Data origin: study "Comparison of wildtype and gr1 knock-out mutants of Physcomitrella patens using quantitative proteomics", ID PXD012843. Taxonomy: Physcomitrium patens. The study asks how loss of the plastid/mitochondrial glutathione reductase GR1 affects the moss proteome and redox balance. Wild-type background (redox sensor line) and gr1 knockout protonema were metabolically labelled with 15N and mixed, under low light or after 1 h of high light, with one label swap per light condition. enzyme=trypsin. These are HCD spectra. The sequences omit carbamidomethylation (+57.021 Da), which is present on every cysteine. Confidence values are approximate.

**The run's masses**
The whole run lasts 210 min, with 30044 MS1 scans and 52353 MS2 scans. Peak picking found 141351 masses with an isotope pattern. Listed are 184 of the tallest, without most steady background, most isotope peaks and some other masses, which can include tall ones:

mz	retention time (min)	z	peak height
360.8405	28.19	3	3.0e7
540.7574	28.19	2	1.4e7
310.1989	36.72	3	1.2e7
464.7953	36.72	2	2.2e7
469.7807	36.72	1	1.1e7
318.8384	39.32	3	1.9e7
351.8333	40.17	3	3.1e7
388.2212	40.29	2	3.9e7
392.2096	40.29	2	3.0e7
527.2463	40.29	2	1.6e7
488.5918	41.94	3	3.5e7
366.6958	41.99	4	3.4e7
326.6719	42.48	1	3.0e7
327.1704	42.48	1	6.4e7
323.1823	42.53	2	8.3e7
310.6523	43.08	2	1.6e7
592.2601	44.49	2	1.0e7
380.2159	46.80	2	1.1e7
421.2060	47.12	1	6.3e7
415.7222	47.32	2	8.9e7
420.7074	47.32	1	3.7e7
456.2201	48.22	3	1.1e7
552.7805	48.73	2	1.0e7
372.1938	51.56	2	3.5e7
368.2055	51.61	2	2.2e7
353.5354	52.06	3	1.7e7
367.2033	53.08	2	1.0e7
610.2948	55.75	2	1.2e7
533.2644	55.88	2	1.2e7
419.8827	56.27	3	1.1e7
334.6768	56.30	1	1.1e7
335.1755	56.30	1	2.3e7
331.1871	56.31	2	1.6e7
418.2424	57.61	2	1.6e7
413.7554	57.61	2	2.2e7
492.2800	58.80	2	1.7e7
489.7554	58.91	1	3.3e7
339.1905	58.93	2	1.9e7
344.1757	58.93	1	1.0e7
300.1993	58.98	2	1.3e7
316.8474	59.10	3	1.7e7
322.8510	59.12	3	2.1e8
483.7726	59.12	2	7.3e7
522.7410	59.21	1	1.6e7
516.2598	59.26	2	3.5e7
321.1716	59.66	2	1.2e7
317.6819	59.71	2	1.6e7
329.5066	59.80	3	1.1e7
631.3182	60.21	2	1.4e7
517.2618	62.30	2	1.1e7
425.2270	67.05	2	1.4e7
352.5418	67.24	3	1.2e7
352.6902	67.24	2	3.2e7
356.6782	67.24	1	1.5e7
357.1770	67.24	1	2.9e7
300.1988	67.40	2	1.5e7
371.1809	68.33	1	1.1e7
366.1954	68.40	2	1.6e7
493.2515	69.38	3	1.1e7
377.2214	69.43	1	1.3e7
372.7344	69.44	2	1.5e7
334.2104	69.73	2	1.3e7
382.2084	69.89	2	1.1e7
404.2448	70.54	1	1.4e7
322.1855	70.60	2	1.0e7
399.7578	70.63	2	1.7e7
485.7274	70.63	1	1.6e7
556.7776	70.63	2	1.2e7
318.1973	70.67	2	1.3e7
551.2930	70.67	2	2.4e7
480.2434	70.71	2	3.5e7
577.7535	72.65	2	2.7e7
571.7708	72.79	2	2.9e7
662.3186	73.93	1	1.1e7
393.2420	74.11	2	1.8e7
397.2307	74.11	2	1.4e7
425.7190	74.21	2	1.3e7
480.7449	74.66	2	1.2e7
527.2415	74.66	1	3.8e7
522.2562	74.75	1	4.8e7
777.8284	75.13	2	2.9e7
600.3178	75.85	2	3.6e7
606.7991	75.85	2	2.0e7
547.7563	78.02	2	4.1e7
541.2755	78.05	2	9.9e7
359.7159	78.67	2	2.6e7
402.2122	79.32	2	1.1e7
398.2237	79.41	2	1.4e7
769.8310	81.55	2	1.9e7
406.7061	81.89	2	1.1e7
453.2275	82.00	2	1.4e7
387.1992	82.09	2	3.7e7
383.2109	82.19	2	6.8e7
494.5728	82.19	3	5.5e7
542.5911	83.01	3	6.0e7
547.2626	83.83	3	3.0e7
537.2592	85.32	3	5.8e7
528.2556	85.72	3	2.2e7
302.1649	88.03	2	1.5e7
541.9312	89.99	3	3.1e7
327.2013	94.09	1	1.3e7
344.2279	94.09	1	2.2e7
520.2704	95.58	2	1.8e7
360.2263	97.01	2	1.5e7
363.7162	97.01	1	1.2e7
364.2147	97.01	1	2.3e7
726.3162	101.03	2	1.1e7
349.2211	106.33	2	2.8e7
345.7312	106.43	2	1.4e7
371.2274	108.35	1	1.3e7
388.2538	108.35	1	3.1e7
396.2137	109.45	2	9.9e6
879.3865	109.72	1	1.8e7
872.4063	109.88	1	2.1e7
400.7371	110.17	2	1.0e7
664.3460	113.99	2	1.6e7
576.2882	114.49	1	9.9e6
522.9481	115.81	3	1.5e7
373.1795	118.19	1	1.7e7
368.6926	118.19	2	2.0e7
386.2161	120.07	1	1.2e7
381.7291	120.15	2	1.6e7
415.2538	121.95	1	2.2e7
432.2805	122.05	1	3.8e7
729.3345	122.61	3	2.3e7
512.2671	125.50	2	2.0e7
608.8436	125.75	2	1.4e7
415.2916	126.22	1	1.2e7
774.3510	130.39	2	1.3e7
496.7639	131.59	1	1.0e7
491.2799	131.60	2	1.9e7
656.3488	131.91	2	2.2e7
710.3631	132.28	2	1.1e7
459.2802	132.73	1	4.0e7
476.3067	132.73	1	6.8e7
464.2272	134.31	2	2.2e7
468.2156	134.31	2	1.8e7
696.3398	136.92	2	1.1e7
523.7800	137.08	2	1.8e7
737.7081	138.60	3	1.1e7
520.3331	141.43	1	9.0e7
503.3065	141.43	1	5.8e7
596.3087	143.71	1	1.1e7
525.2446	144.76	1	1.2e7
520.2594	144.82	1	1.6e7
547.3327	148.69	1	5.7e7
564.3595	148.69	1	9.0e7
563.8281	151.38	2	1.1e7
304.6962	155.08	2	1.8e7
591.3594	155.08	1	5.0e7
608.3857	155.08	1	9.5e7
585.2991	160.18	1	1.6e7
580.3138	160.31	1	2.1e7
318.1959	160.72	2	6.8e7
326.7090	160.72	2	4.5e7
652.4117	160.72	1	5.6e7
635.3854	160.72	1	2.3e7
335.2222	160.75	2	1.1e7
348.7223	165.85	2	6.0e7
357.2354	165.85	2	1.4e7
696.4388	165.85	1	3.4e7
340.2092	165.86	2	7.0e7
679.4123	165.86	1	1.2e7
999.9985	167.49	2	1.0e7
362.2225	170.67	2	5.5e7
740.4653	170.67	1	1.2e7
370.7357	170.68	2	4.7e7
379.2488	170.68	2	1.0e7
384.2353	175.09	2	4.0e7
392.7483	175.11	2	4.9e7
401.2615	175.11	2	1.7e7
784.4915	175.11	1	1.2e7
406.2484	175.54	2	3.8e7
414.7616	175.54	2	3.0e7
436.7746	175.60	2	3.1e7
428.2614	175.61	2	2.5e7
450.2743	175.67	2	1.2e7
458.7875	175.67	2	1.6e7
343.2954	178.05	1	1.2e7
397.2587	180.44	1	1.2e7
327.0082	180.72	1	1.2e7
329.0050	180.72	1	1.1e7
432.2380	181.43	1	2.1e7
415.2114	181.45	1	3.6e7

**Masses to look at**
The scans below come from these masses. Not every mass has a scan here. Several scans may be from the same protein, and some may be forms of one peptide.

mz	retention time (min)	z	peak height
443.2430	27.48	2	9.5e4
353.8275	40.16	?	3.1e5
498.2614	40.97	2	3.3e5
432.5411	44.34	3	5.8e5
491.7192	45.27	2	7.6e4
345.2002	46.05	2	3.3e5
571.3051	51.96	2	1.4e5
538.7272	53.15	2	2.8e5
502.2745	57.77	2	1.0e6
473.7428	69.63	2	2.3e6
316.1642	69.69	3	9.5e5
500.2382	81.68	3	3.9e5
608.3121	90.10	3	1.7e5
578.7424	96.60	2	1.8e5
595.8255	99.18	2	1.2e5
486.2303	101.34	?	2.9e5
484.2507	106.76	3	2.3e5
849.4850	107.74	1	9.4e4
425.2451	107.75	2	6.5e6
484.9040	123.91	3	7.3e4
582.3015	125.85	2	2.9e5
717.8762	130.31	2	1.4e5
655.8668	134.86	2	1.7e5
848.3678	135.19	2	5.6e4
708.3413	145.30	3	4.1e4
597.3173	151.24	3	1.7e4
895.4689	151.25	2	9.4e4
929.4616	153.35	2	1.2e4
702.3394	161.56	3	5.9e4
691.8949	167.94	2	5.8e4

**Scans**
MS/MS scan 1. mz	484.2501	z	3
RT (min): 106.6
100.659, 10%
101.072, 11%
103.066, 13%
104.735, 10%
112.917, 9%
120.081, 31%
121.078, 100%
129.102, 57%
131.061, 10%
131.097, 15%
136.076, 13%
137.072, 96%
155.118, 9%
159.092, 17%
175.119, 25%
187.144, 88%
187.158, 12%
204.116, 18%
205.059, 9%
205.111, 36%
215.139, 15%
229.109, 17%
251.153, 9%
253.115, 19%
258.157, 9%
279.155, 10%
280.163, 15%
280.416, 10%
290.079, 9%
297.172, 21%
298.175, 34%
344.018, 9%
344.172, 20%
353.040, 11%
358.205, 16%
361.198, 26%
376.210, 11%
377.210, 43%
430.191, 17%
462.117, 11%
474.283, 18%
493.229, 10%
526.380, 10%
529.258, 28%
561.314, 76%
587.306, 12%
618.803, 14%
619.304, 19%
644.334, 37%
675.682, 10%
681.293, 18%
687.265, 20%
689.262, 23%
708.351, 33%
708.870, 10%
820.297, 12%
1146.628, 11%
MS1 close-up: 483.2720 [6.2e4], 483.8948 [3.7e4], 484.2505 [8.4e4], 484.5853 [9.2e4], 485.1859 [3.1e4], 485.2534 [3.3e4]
Fragment assignments:
  187.144 a2
  561.314 y4
  644.334 b6
  708.351 y5
  361.198 y2
  175.119 y1
  344.172 y2-17
  619.304 y10^2 iso1
  474.283 y3
  430.191 internal KDEG
  159.092 immonium W
  215.139 b2
  618.803 y10^2
  587.306 b5
Top hit: TIKDEGVM(ox)SLWR (secure, 99%)
Protein: ADP/ATP translocase (LOC112294188, A0A2K1J443)

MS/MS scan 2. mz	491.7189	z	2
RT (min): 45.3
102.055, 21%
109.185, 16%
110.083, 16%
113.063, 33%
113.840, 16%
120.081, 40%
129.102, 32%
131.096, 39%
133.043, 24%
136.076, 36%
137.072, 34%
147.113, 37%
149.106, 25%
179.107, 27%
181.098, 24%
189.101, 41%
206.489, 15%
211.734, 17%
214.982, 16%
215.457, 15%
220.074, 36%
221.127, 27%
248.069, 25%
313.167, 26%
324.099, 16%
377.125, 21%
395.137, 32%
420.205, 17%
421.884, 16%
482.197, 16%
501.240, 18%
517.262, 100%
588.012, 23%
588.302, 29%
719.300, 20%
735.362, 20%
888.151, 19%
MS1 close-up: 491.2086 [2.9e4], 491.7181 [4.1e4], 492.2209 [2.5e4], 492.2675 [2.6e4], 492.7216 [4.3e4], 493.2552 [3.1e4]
Fragment assignments:
  517.262 y5
  120.081 immonium F
  147.113 y1
  220.074 a2
  129.102 y1-18
  395.137 b3
  588.302 y6
  248.069 b2
  133.043 a1
  102.055 immonium E
  377.125 b3-18
  735.362 y7
  420.205 y4
Top hit: CSFAPGSEK (secure, 99%)
Protein: Plastid lipid-associated protein/fibrillin conserved domain-containing protein (LOC112275294, A9RJA2)

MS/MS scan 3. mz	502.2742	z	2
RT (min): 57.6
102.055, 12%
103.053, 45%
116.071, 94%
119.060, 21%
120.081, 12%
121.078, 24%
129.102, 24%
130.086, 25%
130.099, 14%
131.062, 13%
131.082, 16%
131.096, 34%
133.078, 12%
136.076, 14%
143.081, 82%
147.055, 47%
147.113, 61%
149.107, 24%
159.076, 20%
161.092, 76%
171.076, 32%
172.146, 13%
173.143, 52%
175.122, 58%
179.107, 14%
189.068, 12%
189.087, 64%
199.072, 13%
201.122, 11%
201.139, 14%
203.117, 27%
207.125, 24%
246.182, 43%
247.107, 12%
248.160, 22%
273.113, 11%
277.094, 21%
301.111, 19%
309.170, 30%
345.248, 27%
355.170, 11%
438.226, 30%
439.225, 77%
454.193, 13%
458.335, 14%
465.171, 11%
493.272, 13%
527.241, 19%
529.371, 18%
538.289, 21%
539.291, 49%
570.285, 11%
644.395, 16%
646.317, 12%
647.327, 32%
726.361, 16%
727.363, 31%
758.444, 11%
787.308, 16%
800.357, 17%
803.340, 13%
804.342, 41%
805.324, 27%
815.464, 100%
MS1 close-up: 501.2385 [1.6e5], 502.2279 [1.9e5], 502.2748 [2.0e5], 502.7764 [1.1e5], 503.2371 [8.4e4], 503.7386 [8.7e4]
Fragment assignments:
  815.464 y8
  161.092 a2
  189.087 b2
  147.113 y1
  246.182 y2
  171.076 b2-18
  345.248 y3
  130.086 y1-17
  129.102 y1-18
  529.371 y5
  644.395 y6
  458.335 y4
  493.272 parent-18^2
  758.444 y7
Top hit: STGNDALVVK (secure, 99%)
Protein: Phytocyanin domain-containing protein (LOC112281611, A0A2K1KMZ0)

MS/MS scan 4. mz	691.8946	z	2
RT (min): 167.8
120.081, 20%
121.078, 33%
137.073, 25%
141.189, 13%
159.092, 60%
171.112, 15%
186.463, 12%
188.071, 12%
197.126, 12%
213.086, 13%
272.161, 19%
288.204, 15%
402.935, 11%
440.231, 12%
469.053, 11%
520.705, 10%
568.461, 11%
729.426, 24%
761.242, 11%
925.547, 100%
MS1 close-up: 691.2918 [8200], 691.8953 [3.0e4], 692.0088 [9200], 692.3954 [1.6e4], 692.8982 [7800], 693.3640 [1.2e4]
Fragment assignments:
  925.547 y9
  159.092 immonium W
  729.426 y7
  272.161 b3
  288.204 y2
  171.112 b2
  440.231 b4-18
Top hit: GLTWPVAAIGELR (probable, 90%)
Protein: a variant or close relative of Photosystem I reaction center subunit III (LOC112274119, A0A2K1IR80)

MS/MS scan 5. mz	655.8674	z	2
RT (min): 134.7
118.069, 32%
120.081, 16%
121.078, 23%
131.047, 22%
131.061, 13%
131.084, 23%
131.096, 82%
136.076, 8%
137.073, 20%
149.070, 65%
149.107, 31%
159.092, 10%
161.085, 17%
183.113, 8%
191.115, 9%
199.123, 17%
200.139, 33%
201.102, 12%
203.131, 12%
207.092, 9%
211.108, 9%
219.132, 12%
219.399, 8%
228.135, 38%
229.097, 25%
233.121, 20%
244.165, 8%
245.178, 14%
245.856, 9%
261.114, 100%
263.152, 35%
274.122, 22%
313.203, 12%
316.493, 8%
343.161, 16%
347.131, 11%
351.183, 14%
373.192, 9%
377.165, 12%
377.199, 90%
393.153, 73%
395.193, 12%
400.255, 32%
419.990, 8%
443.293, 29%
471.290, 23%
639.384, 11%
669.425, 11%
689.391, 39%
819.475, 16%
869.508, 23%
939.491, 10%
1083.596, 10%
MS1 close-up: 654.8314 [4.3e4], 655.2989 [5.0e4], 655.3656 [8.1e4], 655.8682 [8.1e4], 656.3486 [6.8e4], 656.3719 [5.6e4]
Fragment assignments:
  228.135 b2
  200.139 a2
  400.255 y4
  471.290 y5
  869.508 y9
  343.161 b3
  669.425 y7
  1083.596 y11
  211.108 b2-17
Top hit: NLDVAEVVAPGVK (secure, 99%)
Protein: phosphoribosylamine--glycine ligase (LOC112272810, A0A2K1IXW0)

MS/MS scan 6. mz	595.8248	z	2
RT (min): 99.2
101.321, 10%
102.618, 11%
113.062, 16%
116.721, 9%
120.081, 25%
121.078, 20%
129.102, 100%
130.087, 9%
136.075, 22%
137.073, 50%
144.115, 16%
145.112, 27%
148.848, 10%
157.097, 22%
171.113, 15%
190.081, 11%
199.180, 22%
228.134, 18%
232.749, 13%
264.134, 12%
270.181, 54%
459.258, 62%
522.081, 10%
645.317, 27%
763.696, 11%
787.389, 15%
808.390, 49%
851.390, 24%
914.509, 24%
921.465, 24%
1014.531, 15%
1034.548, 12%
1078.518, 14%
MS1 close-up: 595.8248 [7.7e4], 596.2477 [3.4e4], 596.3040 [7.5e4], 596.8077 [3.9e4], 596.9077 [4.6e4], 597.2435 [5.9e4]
Fragment assignments:
  129.102 a2
  459.258 y5
  270.181 b3
  808.390 y8
  645.317 y7
  921.465 y9
  136.075 immonium Y
  157.097 b2
  1034.548 y10
  130.087 y1-17
Top hit: GVILYGEPGTGK (probable, 90%)
Protein: AAA+ ATPase domain-containing protein (LOC112293879, A9REE1)

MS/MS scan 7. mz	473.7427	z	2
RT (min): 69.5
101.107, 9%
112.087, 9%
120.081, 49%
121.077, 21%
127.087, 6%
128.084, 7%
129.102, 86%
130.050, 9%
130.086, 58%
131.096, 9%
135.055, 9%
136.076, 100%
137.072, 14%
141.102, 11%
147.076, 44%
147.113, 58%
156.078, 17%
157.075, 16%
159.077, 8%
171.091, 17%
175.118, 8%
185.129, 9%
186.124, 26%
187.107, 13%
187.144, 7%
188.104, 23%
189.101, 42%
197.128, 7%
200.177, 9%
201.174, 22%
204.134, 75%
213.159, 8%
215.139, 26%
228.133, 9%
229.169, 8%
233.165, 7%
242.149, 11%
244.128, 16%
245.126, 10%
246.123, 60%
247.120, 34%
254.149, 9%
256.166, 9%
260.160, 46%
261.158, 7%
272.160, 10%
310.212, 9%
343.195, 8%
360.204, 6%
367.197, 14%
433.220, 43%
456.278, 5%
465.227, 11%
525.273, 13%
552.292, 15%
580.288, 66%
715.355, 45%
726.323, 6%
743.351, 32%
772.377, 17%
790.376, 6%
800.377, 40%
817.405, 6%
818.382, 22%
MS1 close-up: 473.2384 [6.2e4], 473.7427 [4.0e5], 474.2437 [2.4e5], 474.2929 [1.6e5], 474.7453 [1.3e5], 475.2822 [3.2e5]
Fragment assignments:
  136.076 immonium Y
  129.102 y1-18
  204.134 y2
  580.288 b4
  130.086 y1-17
  147.113 y1
  120.081 immonium F
  715.355 a5
  433.220 b3
  800.377 b6
  743.351 b5
  186.124 y2-18
  772.377 a6
  552.292 a4
  367.197 y3
  187.107 y2-17
  465.227 parent-17^2
  101.107 immonium K
  112.087 immonium R-17
  726.323 b5-17
  790.376 y6
Top hit: RFEFYGK (secure, 98%)
Protein: Photosystem I reaction center subunit III (LOC112274119, A0A2K1IR80)

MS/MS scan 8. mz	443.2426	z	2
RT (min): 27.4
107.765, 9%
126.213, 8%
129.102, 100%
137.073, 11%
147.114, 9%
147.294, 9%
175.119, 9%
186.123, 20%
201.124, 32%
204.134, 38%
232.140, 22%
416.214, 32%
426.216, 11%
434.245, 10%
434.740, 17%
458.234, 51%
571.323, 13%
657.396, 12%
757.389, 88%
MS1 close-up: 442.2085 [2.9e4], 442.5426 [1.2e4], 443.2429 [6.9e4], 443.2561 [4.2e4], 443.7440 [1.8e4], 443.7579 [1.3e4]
Fragment assignments:
  757.389 y7
  458.234 y4
  232.140 y2
  186.123 b2
  571.323 y5
  434.245 parent-18^2
  175.119 y1
Top hit: KGELPEGR (secure, 99%)
Protein: Uncharacterized protein (LOC112284824, A0A2K1KBK5)

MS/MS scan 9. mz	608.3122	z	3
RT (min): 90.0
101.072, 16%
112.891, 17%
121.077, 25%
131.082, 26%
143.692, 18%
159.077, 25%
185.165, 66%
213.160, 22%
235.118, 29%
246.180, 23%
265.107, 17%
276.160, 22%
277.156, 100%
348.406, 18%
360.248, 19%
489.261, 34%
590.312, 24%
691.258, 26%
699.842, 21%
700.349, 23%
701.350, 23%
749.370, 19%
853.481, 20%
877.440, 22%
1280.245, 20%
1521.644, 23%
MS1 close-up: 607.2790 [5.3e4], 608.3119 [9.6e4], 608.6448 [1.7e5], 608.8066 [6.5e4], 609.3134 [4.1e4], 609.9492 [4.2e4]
Fragment assignments:
  185.165 a2
  489.261 y5
  590.312 y6
  246.180 y2
  701.350 y7-17
  700.349 y7-18
  213.160 b2
  877.440 b8
  699.842 y13^2
  101.072 immonium Q
Top hit: IVDPHTVDVEQTGGEVK (probable, 90%)
Protein: Glutathione reductase (LOC112282001, A9STA0)

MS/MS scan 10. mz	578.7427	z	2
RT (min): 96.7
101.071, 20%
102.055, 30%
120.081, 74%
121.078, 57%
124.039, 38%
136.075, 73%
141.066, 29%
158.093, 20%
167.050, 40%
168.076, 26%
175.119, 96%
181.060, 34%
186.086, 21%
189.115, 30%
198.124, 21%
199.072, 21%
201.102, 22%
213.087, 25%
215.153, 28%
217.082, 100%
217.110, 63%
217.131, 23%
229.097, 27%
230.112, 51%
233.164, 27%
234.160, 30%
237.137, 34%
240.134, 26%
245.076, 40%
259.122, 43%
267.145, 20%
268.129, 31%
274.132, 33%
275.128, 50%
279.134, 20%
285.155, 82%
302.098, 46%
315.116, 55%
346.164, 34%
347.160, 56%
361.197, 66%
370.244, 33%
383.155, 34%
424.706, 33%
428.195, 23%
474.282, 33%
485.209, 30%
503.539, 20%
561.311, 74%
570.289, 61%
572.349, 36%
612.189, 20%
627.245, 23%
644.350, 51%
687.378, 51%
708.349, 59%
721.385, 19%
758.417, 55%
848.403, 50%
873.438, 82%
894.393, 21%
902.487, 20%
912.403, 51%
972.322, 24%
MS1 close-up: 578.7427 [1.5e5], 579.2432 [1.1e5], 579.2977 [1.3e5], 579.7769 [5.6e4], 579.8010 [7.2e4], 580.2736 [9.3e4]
Fragment assignments:
  217.082 a2
  175.119 y1
  561.311 y4
  361.197 y2
  708.349 y5
  912.403 y7
  644.350 y5-64
  848.403 y7-64
  302.098 b3
  245.076 b2
  346.164 y5-17^2
  474.282 y3
  102.055 immonium E
  428.195 y6^2
  894.393 y7-18
  158.093 y1-17
Top hit: DEGM(ox)M(ox)SLWR (secure, 99%)
Protein: a variant or close relative of ADP/ATP translocase (LOC112294188, A0A2K1J443)

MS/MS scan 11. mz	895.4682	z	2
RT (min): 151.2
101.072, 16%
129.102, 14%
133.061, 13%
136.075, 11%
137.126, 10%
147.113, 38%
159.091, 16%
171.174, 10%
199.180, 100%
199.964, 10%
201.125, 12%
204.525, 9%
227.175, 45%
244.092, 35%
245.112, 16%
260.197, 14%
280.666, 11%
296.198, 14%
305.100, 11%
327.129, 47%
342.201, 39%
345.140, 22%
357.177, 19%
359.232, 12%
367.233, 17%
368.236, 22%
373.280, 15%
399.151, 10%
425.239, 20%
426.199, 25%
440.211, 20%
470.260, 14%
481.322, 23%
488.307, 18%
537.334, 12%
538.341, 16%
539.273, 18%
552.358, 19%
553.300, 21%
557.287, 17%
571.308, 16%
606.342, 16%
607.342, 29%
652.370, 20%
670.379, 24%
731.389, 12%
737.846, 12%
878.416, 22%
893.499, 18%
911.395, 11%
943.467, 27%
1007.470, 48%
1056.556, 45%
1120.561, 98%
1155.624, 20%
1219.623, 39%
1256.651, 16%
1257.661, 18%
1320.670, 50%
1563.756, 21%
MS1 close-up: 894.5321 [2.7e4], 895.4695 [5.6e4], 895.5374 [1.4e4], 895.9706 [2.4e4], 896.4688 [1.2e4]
Fragment assignments:
  199.180 a2
  1120.561 y9
  1320.670 y11
  1007.470 y8
  327.129 internal DQT-18
  1056.556 y9-64
  227.175 b2
  1219.623 y10
  342.201 b3
  147.113 y1
  244.092 internal DQ
  943.467 y8-64
  670.379 b6
  345.140 internal DQT
  1563.756 y13
  553.300 b5-18
  652.370 b6-18
  1155.624 y10-64
  357.177 internal LDQ
  488.307 y4
  101.072 immonium Q
  571.308 b5
  373.280 y3
  260.197 y2
  129.102 y1-18
  470.260 b4
  731.389 y6
  201.125 internal TV
Top hit: LLDQTVLEM(ox)NEDLIK (secure, 99%)
Protein: Uncharacterized protein (LOC112284824, A0A2K1KBK5)

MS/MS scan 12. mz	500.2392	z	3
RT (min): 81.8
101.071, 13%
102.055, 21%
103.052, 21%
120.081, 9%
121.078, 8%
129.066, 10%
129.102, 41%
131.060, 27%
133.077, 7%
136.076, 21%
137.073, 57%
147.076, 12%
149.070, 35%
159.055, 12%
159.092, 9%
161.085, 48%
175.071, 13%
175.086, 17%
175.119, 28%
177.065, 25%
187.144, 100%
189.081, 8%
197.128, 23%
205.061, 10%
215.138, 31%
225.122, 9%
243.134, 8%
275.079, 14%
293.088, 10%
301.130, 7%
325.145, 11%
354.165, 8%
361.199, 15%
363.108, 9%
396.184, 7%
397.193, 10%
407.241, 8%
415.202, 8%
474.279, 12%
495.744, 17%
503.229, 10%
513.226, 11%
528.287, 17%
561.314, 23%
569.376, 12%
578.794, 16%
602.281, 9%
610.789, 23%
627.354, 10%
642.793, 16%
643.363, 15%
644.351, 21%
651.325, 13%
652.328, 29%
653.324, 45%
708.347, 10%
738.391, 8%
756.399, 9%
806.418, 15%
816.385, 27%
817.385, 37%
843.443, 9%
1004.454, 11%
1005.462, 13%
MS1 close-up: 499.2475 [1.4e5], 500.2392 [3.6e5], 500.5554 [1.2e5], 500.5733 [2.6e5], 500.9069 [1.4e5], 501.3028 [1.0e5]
Relative to scan 10, this peptide measures about 342.22 Da heavier. Recurring here: scan 10's y1, y2, y3, y4 and y5.
Fragment assignments:
  187.144 a2
  215.138 b2
  175.119 y1
  197.128 b2-18
  610.789 y10-64^2
  561.314 y4
  644.351 y5-64
  102.055 immonium E
  642.793 y10^2
  361.199 y2
  474.279 y3
  513.226 b9^2
  708.347 y5
  159.092 immonium W
  396.184 b7^2
Top hit: TIKDEGM(ox)M(ox)SLWR (secure, 99%)
Protein: a variant or close relative of ADP/ATP translocase (LOC112294188, A0A2K1J443)

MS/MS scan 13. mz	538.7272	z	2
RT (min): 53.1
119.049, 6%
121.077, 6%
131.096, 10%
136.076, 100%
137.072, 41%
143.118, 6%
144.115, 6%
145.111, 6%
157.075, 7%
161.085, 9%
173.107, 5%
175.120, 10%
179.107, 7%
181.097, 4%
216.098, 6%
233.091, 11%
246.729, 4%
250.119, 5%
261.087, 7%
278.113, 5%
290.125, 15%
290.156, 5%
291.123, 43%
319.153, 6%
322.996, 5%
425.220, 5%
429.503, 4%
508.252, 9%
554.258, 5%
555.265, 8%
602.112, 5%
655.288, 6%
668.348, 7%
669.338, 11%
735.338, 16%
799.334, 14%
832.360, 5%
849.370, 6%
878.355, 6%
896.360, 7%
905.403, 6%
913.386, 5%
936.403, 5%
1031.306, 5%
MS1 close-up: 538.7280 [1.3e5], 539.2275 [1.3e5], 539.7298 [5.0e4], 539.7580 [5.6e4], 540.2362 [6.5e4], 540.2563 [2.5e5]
Fragment assignments:
  136.076 immonium Y
  735.338 y7-64
  799.334 y7
  175.120 y1
  508.252 y4
  261.087 b2-17
  896.360 y8-17
  655.288 y5
  913.386 y8
  278.113 b2
  250.119 a2
Top hit: YNGSM(ox)DAFR (secure, 99%)
Protein: ADP/ATP translocase (LOC112294188, A0A2K1J443)

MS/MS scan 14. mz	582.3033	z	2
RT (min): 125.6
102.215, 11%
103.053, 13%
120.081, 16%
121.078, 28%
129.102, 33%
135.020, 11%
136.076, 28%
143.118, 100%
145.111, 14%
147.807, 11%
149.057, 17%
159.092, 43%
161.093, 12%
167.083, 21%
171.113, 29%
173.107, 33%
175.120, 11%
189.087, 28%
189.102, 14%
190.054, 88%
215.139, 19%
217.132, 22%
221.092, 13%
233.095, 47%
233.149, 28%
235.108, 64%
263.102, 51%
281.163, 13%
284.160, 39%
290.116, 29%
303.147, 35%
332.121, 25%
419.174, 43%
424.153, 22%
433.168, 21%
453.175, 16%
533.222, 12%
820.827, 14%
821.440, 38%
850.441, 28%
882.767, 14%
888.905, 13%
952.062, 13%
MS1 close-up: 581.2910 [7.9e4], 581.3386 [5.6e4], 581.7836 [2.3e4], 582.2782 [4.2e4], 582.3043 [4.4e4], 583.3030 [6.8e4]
Fragment assignments: -
Top hit: no peptide assigned

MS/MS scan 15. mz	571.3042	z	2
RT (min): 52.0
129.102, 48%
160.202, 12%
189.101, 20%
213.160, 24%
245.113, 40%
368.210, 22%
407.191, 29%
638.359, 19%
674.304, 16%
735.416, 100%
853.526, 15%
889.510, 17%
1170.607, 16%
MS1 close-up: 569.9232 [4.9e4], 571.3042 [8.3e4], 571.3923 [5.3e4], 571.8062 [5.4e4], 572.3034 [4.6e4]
Fragment assignments:
  735.416 y7
  407.191 b3
  368.210 y7^2
  638.359 y6
Top hit: KYDPPAPPTR (uncertain, 60%); or anything else (uncertain, 40%)
Protein: AAA+ ATPase domain-containing protein (LOC112293879, A9REE1), if the peptide is right

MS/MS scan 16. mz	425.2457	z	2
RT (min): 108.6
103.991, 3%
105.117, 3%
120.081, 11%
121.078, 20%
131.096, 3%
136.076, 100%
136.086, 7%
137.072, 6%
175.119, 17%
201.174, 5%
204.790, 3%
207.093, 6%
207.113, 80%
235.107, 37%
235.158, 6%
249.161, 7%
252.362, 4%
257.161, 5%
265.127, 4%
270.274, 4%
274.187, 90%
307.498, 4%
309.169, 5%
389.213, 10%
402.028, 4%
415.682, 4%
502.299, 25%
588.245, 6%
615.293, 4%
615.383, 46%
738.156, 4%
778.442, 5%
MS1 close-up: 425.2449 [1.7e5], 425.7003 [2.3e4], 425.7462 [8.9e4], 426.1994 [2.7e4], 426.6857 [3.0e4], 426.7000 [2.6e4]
Fragment assignments:
  136.076 immonium Y
  274.187 y2
  207.113 a2
  615.383 y5
  235.107 b2
  502.299 y4
  175.119 y1
  389.213 y3
  257.161 y2-17
  778.442 y6
Top hit: AYLIDVR (secure, 99%)
Protein: Photosystem I reaction center subunit III (LOC112274119, A0A2K1IR80)

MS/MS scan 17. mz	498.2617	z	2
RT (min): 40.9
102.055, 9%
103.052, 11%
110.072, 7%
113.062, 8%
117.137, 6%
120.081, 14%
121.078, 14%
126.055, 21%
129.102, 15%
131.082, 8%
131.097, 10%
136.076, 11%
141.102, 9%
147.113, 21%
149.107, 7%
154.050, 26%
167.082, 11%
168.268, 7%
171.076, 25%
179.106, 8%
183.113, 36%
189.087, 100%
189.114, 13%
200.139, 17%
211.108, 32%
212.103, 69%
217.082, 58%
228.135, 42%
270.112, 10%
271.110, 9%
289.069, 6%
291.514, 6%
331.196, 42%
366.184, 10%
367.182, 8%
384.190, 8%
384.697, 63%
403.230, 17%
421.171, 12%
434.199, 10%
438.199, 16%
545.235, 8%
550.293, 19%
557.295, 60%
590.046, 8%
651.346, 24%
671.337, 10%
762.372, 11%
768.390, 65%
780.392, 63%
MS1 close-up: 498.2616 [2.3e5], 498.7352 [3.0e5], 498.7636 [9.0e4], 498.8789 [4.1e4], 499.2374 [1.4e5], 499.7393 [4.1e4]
Fragment assignments:
  768.390 y7
  384.697 y7^2
  557.295 y5
  228.135 b2
  331.196 y3
  211.108 b2-17
  147.113 y1
  200.139 a2
  438.199 internal PNPE
  129.102 y1-18
  762.372 b7
  671.337 y6
  102.055 immonium E
Top hit: LNPNPEPSK (secure, 99%)
Protein: Plastid lipid-associated protein/fibrillin conserved domain-containing protein (LOC112275294, A9RJA2)

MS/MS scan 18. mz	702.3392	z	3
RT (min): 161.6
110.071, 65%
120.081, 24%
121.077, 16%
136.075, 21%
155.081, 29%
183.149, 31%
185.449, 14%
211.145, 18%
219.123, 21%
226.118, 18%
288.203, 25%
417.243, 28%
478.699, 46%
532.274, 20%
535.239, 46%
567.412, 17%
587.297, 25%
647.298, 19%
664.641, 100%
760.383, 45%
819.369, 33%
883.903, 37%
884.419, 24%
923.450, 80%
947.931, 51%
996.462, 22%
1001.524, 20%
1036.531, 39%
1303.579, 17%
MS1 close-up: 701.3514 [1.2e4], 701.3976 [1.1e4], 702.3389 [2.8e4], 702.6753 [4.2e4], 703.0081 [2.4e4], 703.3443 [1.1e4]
Fragment assignments:
  664.641 y17^3
  923.450 y7
  110.071 immonium H
  947.931 y16^2
  535.239 b10^2
  760.383 y6
  1036.531 y8
  883.903 y14^2
  183.149 a2
  155.081 internal PG
  417.243 y3
  587.297 y9^2
  288.203 y2
  120.081 immonium F
  996.462 y17^2
  136.075 immonium Y
  532.274 y4
  647.298 y5
  226.118 internal PGA
  211.145 b2
Top hit: LPGAEGFMEHLYLDDEIR (secure, 99%)
Protein: Plastid lipid-associated protein/fibrillin conserved domain-containing protein (LOC112275294, A9RJA2)

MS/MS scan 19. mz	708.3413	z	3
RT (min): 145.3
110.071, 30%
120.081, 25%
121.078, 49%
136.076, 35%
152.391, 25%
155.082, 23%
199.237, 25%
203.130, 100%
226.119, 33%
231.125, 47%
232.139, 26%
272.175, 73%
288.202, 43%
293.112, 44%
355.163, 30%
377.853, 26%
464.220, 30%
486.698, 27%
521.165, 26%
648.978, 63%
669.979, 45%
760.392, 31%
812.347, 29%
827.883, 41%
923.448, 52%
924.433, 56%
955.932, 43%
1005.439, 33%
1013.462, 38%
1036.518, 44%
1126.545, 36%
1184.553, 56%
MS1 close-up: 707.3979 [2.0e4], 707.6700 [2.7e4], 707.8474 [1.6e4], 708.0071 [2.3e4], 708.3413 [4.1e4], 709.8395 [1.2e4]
Fragment assignments:
  923.448 y7
  669.979 y17^3
  955.932 y16^2
  288.202 y2
  136.076 immonium Y
  226.119 internal PGA
  355.163 internal PGAE
  110.071 immonium H
  120.081 immonium F
Top hit: LPGAEGFM(ox)EHLYLDDEIR picked at isotope +2 (probable, 90%)
Protein: Plastid lipid-associated protein/fibrillin conserved domain-containing protein (LOC112275294, A9RJA2)

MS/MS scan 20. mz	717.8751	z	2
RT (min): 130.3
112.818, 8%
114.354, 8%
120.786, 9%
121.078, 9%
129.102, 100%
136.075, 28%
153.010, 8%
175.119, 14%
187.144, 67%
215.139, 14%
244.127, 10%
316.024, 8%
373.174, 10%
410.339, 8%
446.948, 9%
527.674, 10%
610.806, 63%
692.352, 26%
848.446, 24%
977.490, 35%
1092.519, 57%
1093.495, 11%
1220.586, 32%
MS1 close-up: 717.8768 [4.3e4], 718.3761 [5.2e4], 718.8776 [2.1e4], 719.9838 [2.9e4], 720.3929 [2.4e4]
Compared with scan 1, the neutral mass is about 15.99 Da lighter. Shared peaks include scan 1's b2 and y1. Shifted by that mass, divided by the ion's charge: scan 1's y5 to 692.352, y10^2 to 610.806.
Fragment assignments:
  187.144 a2
  610.806 y10^2
  1092.519 y9
  977.490 y8
  692.352 y5
  848.446 y7
  215.139 b2
  175.119 y1
  373.174 internal KDE
Top hit: TIKDEGVMSLWR (secure, 99%)
Protein: ADP/ATP translocase (LOC112294188, A0A2K1J443)

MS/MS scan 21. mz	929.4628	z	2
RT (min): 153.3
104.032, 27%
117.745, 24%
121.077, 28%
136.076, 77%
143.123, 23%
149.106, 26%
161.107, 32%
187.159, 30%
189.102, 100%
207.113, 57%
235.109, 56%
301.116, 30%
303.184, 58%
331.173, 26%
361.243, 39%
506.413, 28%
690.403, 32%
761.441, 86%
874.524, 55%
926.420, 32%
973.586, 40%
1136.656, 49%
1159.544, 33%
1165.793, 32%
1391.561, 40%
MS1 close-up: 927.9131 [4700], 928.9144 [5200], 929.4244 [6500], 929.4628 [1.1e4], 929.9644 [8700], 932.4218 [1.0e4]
Fragment assignments:
  761.441 y7
  136.076 immonium Y
  207.113 a2
  235.109 b2
  874.524 y8
  1136.656 y10
  973.586 y9
  361.243 y3
  690.403 y6
  301.116 internal AND
Top hit: YANDEEYVLASEITIK (probable, 90%)
Protein: Plastid lipid-associated protein/fibrillin conserved domain-containing protein (LOC112275294, A9RJA2)

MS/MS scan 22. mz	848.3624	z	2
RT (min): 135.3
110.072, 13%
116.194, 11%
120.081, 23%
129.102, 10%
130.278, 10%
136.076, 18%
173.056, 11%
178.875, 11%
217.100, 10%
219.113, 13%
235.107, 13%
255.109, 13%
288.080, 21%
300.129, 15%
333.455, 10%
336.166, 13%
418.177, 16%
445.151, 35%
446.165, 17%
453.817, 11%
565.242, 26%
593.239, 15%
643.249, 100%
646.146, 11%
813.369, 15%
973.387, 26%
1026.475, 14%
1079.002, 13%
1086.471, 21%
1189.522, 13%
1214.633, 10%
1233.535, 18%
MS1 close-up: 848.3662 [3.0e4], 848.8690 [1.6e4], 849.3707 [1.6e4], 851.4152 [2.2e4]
Fragment assignments:
  643.249 y5
  445.151 y3
  973.387 y8
  120.081 immonium F
  1086.471 y9
  1233.535 y10
  136.076 immonium Y
  446.165 b5-17
  593.239 b6-17
  300.129 b4
  336.166 internal PTH
  110.072 immonium H
Top hit: AGGNYFICGIPTHCE (secure, 99%)
Protein: Phytocyanin domain-containing protein (LOC112281611, A0A2K1KMZ0)

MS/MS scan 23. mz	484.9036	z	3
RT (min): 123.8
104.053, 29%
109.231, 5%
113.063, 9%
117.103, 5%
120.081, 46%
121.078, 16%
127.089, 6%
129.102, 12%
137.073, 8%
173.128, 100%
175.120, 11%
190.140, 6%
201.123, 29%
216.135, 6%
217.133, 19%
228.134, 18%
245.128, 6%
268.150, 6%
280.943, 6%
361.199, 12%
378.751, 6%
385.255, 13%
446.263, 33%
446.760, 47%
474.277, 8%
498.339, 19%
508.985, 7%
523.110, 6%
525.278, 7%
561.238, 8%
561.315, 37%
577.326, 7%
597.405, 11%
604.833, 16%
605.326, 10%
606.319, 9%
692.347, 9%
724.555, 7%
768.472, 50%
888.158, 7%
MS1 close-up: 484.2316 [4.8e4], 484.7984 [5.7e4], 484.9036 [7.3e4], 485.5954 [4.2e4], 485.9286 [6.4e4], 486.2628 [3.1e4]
Against scan 10, this peptide measures about 296.22 Da heavier. Shared peaks include that scan's y1, y2, y3 and y4.
Fragment assignments:
  173.128 a2
  561.315 y4
  104.053 immonium M
  201.123 b2
  361.199 y2
  175.120 y1
  692.347 y5
  474.277 y3
Top hit: TVKDEGMMSLWR (secure, 99%)
Protein: a variant or close relative of ADP/ATP translocase (LOC112294188, A0A2K1J443)

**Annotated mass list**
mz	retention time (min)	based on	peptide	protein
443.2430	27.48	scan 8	KGELPEGR	Uncharacterized protein (A0A2K1KBK5)
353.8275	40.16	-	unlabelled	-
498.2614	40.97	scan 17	LNPNPEPSK	Plastid lipid-associated protein/fibrillin conserved domain-containing protein (A9RJA2)
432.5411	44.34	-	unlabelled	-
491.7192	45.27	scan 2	CSFAPGSEK	Plastid lipid-associated protein/fibrillin conserved domain-containing protein (A9RJA2)
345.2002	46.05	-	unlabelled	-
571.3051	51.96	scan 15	KYDPPAPPTR (uncertain)	AAA+ ATPase domain-containing protein (A9REE1), if the peptide is right
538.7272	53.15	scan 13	YNGSM(ox)DAFR	ADP/ATP translocase (A0A2K1J443)
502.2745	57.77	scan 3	STGNDALVVK	Phytocyanin domain-containing protein (A0A2K1KMZ0)
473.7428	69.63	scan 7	RFEFYGK	Photosystem I reaction center subunit III (A0A2K1IR80)
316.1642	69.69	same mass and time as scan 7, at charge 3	RFEFYGK	Photosystem I reaction center subunit III (A0A2K1IR80)
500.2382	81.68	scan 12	TIKDEGM(ox)M(ox)SLWR	a variant or close relative of ADP/ATP translocase (A0A2K1J443)
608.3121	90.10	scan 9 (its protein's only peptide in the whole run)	IVDPHTVDVEQTGGEVK	Glutathione reductase (A9STA0) (rests on one peptide)
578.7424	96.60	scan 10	DEGM(ox)M(ox)SLWR	a variant or close relative of ADP/ATP translocase (A0A2K1J443)
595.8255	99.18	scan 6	GVILYGEPGTGK	AAA+ ATPase domain-containing protein (A9REE1)
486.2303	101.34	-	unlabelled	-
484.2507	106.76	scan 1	TIKDEGVM(ox)SLWR	ADP/ATP translocase (A0A2K1J443)
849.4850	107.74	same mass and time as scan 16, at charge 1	AYLIDVR	Photosystem I reaction center subunit III (A0A2K1IR80)
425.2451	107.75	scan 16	AYLIDVR	Photosystem I reaction center subunit III (A0A2K1IR80)
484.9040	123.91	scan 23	TVKDEGMMSLWR	a variant or close relative of ADP/ATP translocase (A0A2K1J443)
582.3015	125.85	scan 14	unlabelled	-
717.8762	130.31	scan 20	TIKDEGVMSLWR	ADP/ATP translocase (A0A2K1J443)
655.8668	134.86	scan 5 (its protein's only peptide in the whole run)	NLDVAEVVAPGVK	phosphoribosylamine--glycine ligase (A0A2K1IXW0) (rests on one peptide)
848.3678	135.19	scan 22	AGGNYFICGIPTHCE	Phytocyanin domain-containing protein (A0A2K1KMZ0)
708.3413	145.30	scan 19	LPGAEGFM(ox)EHLYLDDEIR picked at isotope +2	Plastid lipid-associated protein/fibrillin conserved domain-containing protein (A9RJA2)
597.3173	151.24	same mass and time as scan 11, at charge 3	LLDQTVLEM(ox)NEDLIK	Uncharacterized protein (A0A2K1KBK5)
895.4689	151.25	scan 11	LLDQTVLEM(ox)NEDLIK	Uncharacterized protein (A0A2K1KBK5)
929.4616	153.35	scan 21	YANDEEYVLASEITIK	Plastid lipid-associated protein/fibrillin conserved domain-containing protein (A9RJA2)
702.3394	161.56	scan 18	LPGAEGFMEHLYLDDEIR	Plastid lipid-associated protein/fibrillin conserved domain-containing protein (A9RJA2)
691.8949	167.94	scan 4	GLTWPVAAIGELR	a variant or close relative of Photosystem I reaction center subunit III (A0A2K1IR80)

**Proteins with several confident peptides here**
- Scans 1, 10, 12, 13, 20 and 23: 5 peptides of ADP/ATP translocase (LOC112294188, A0A2K1J443) or of its close relatives.
- Scans 2, 17, 18, 19 and 21: 4 peptides of Plastid lipid-associated protein/fibrillin conserved domain-containing protein (LOC112275294, A9RJA2). These scans cover residues 199-207, 266-281, 301-309 and 354-371 of its 393 residues.
- Scans 3 and 22: 2 peptides of Phytocyanin domain-containing protein (LOC112281611, A0A2K1KMZ0). These scans cover residues 94-118 of its 177 residues.
- Scans 4, 7 and 16: 3 peptides of Photosystem I reaction center subunit III (LOC112274119, A0A2K1IR80) or of its close relatives.
- Scans 8 and 11: 2 peptides of Uncharacterized protein (LOC112284824, A0A2K1KBK5). These scans cover residues 130-144 and 325-332 of its 365 residues.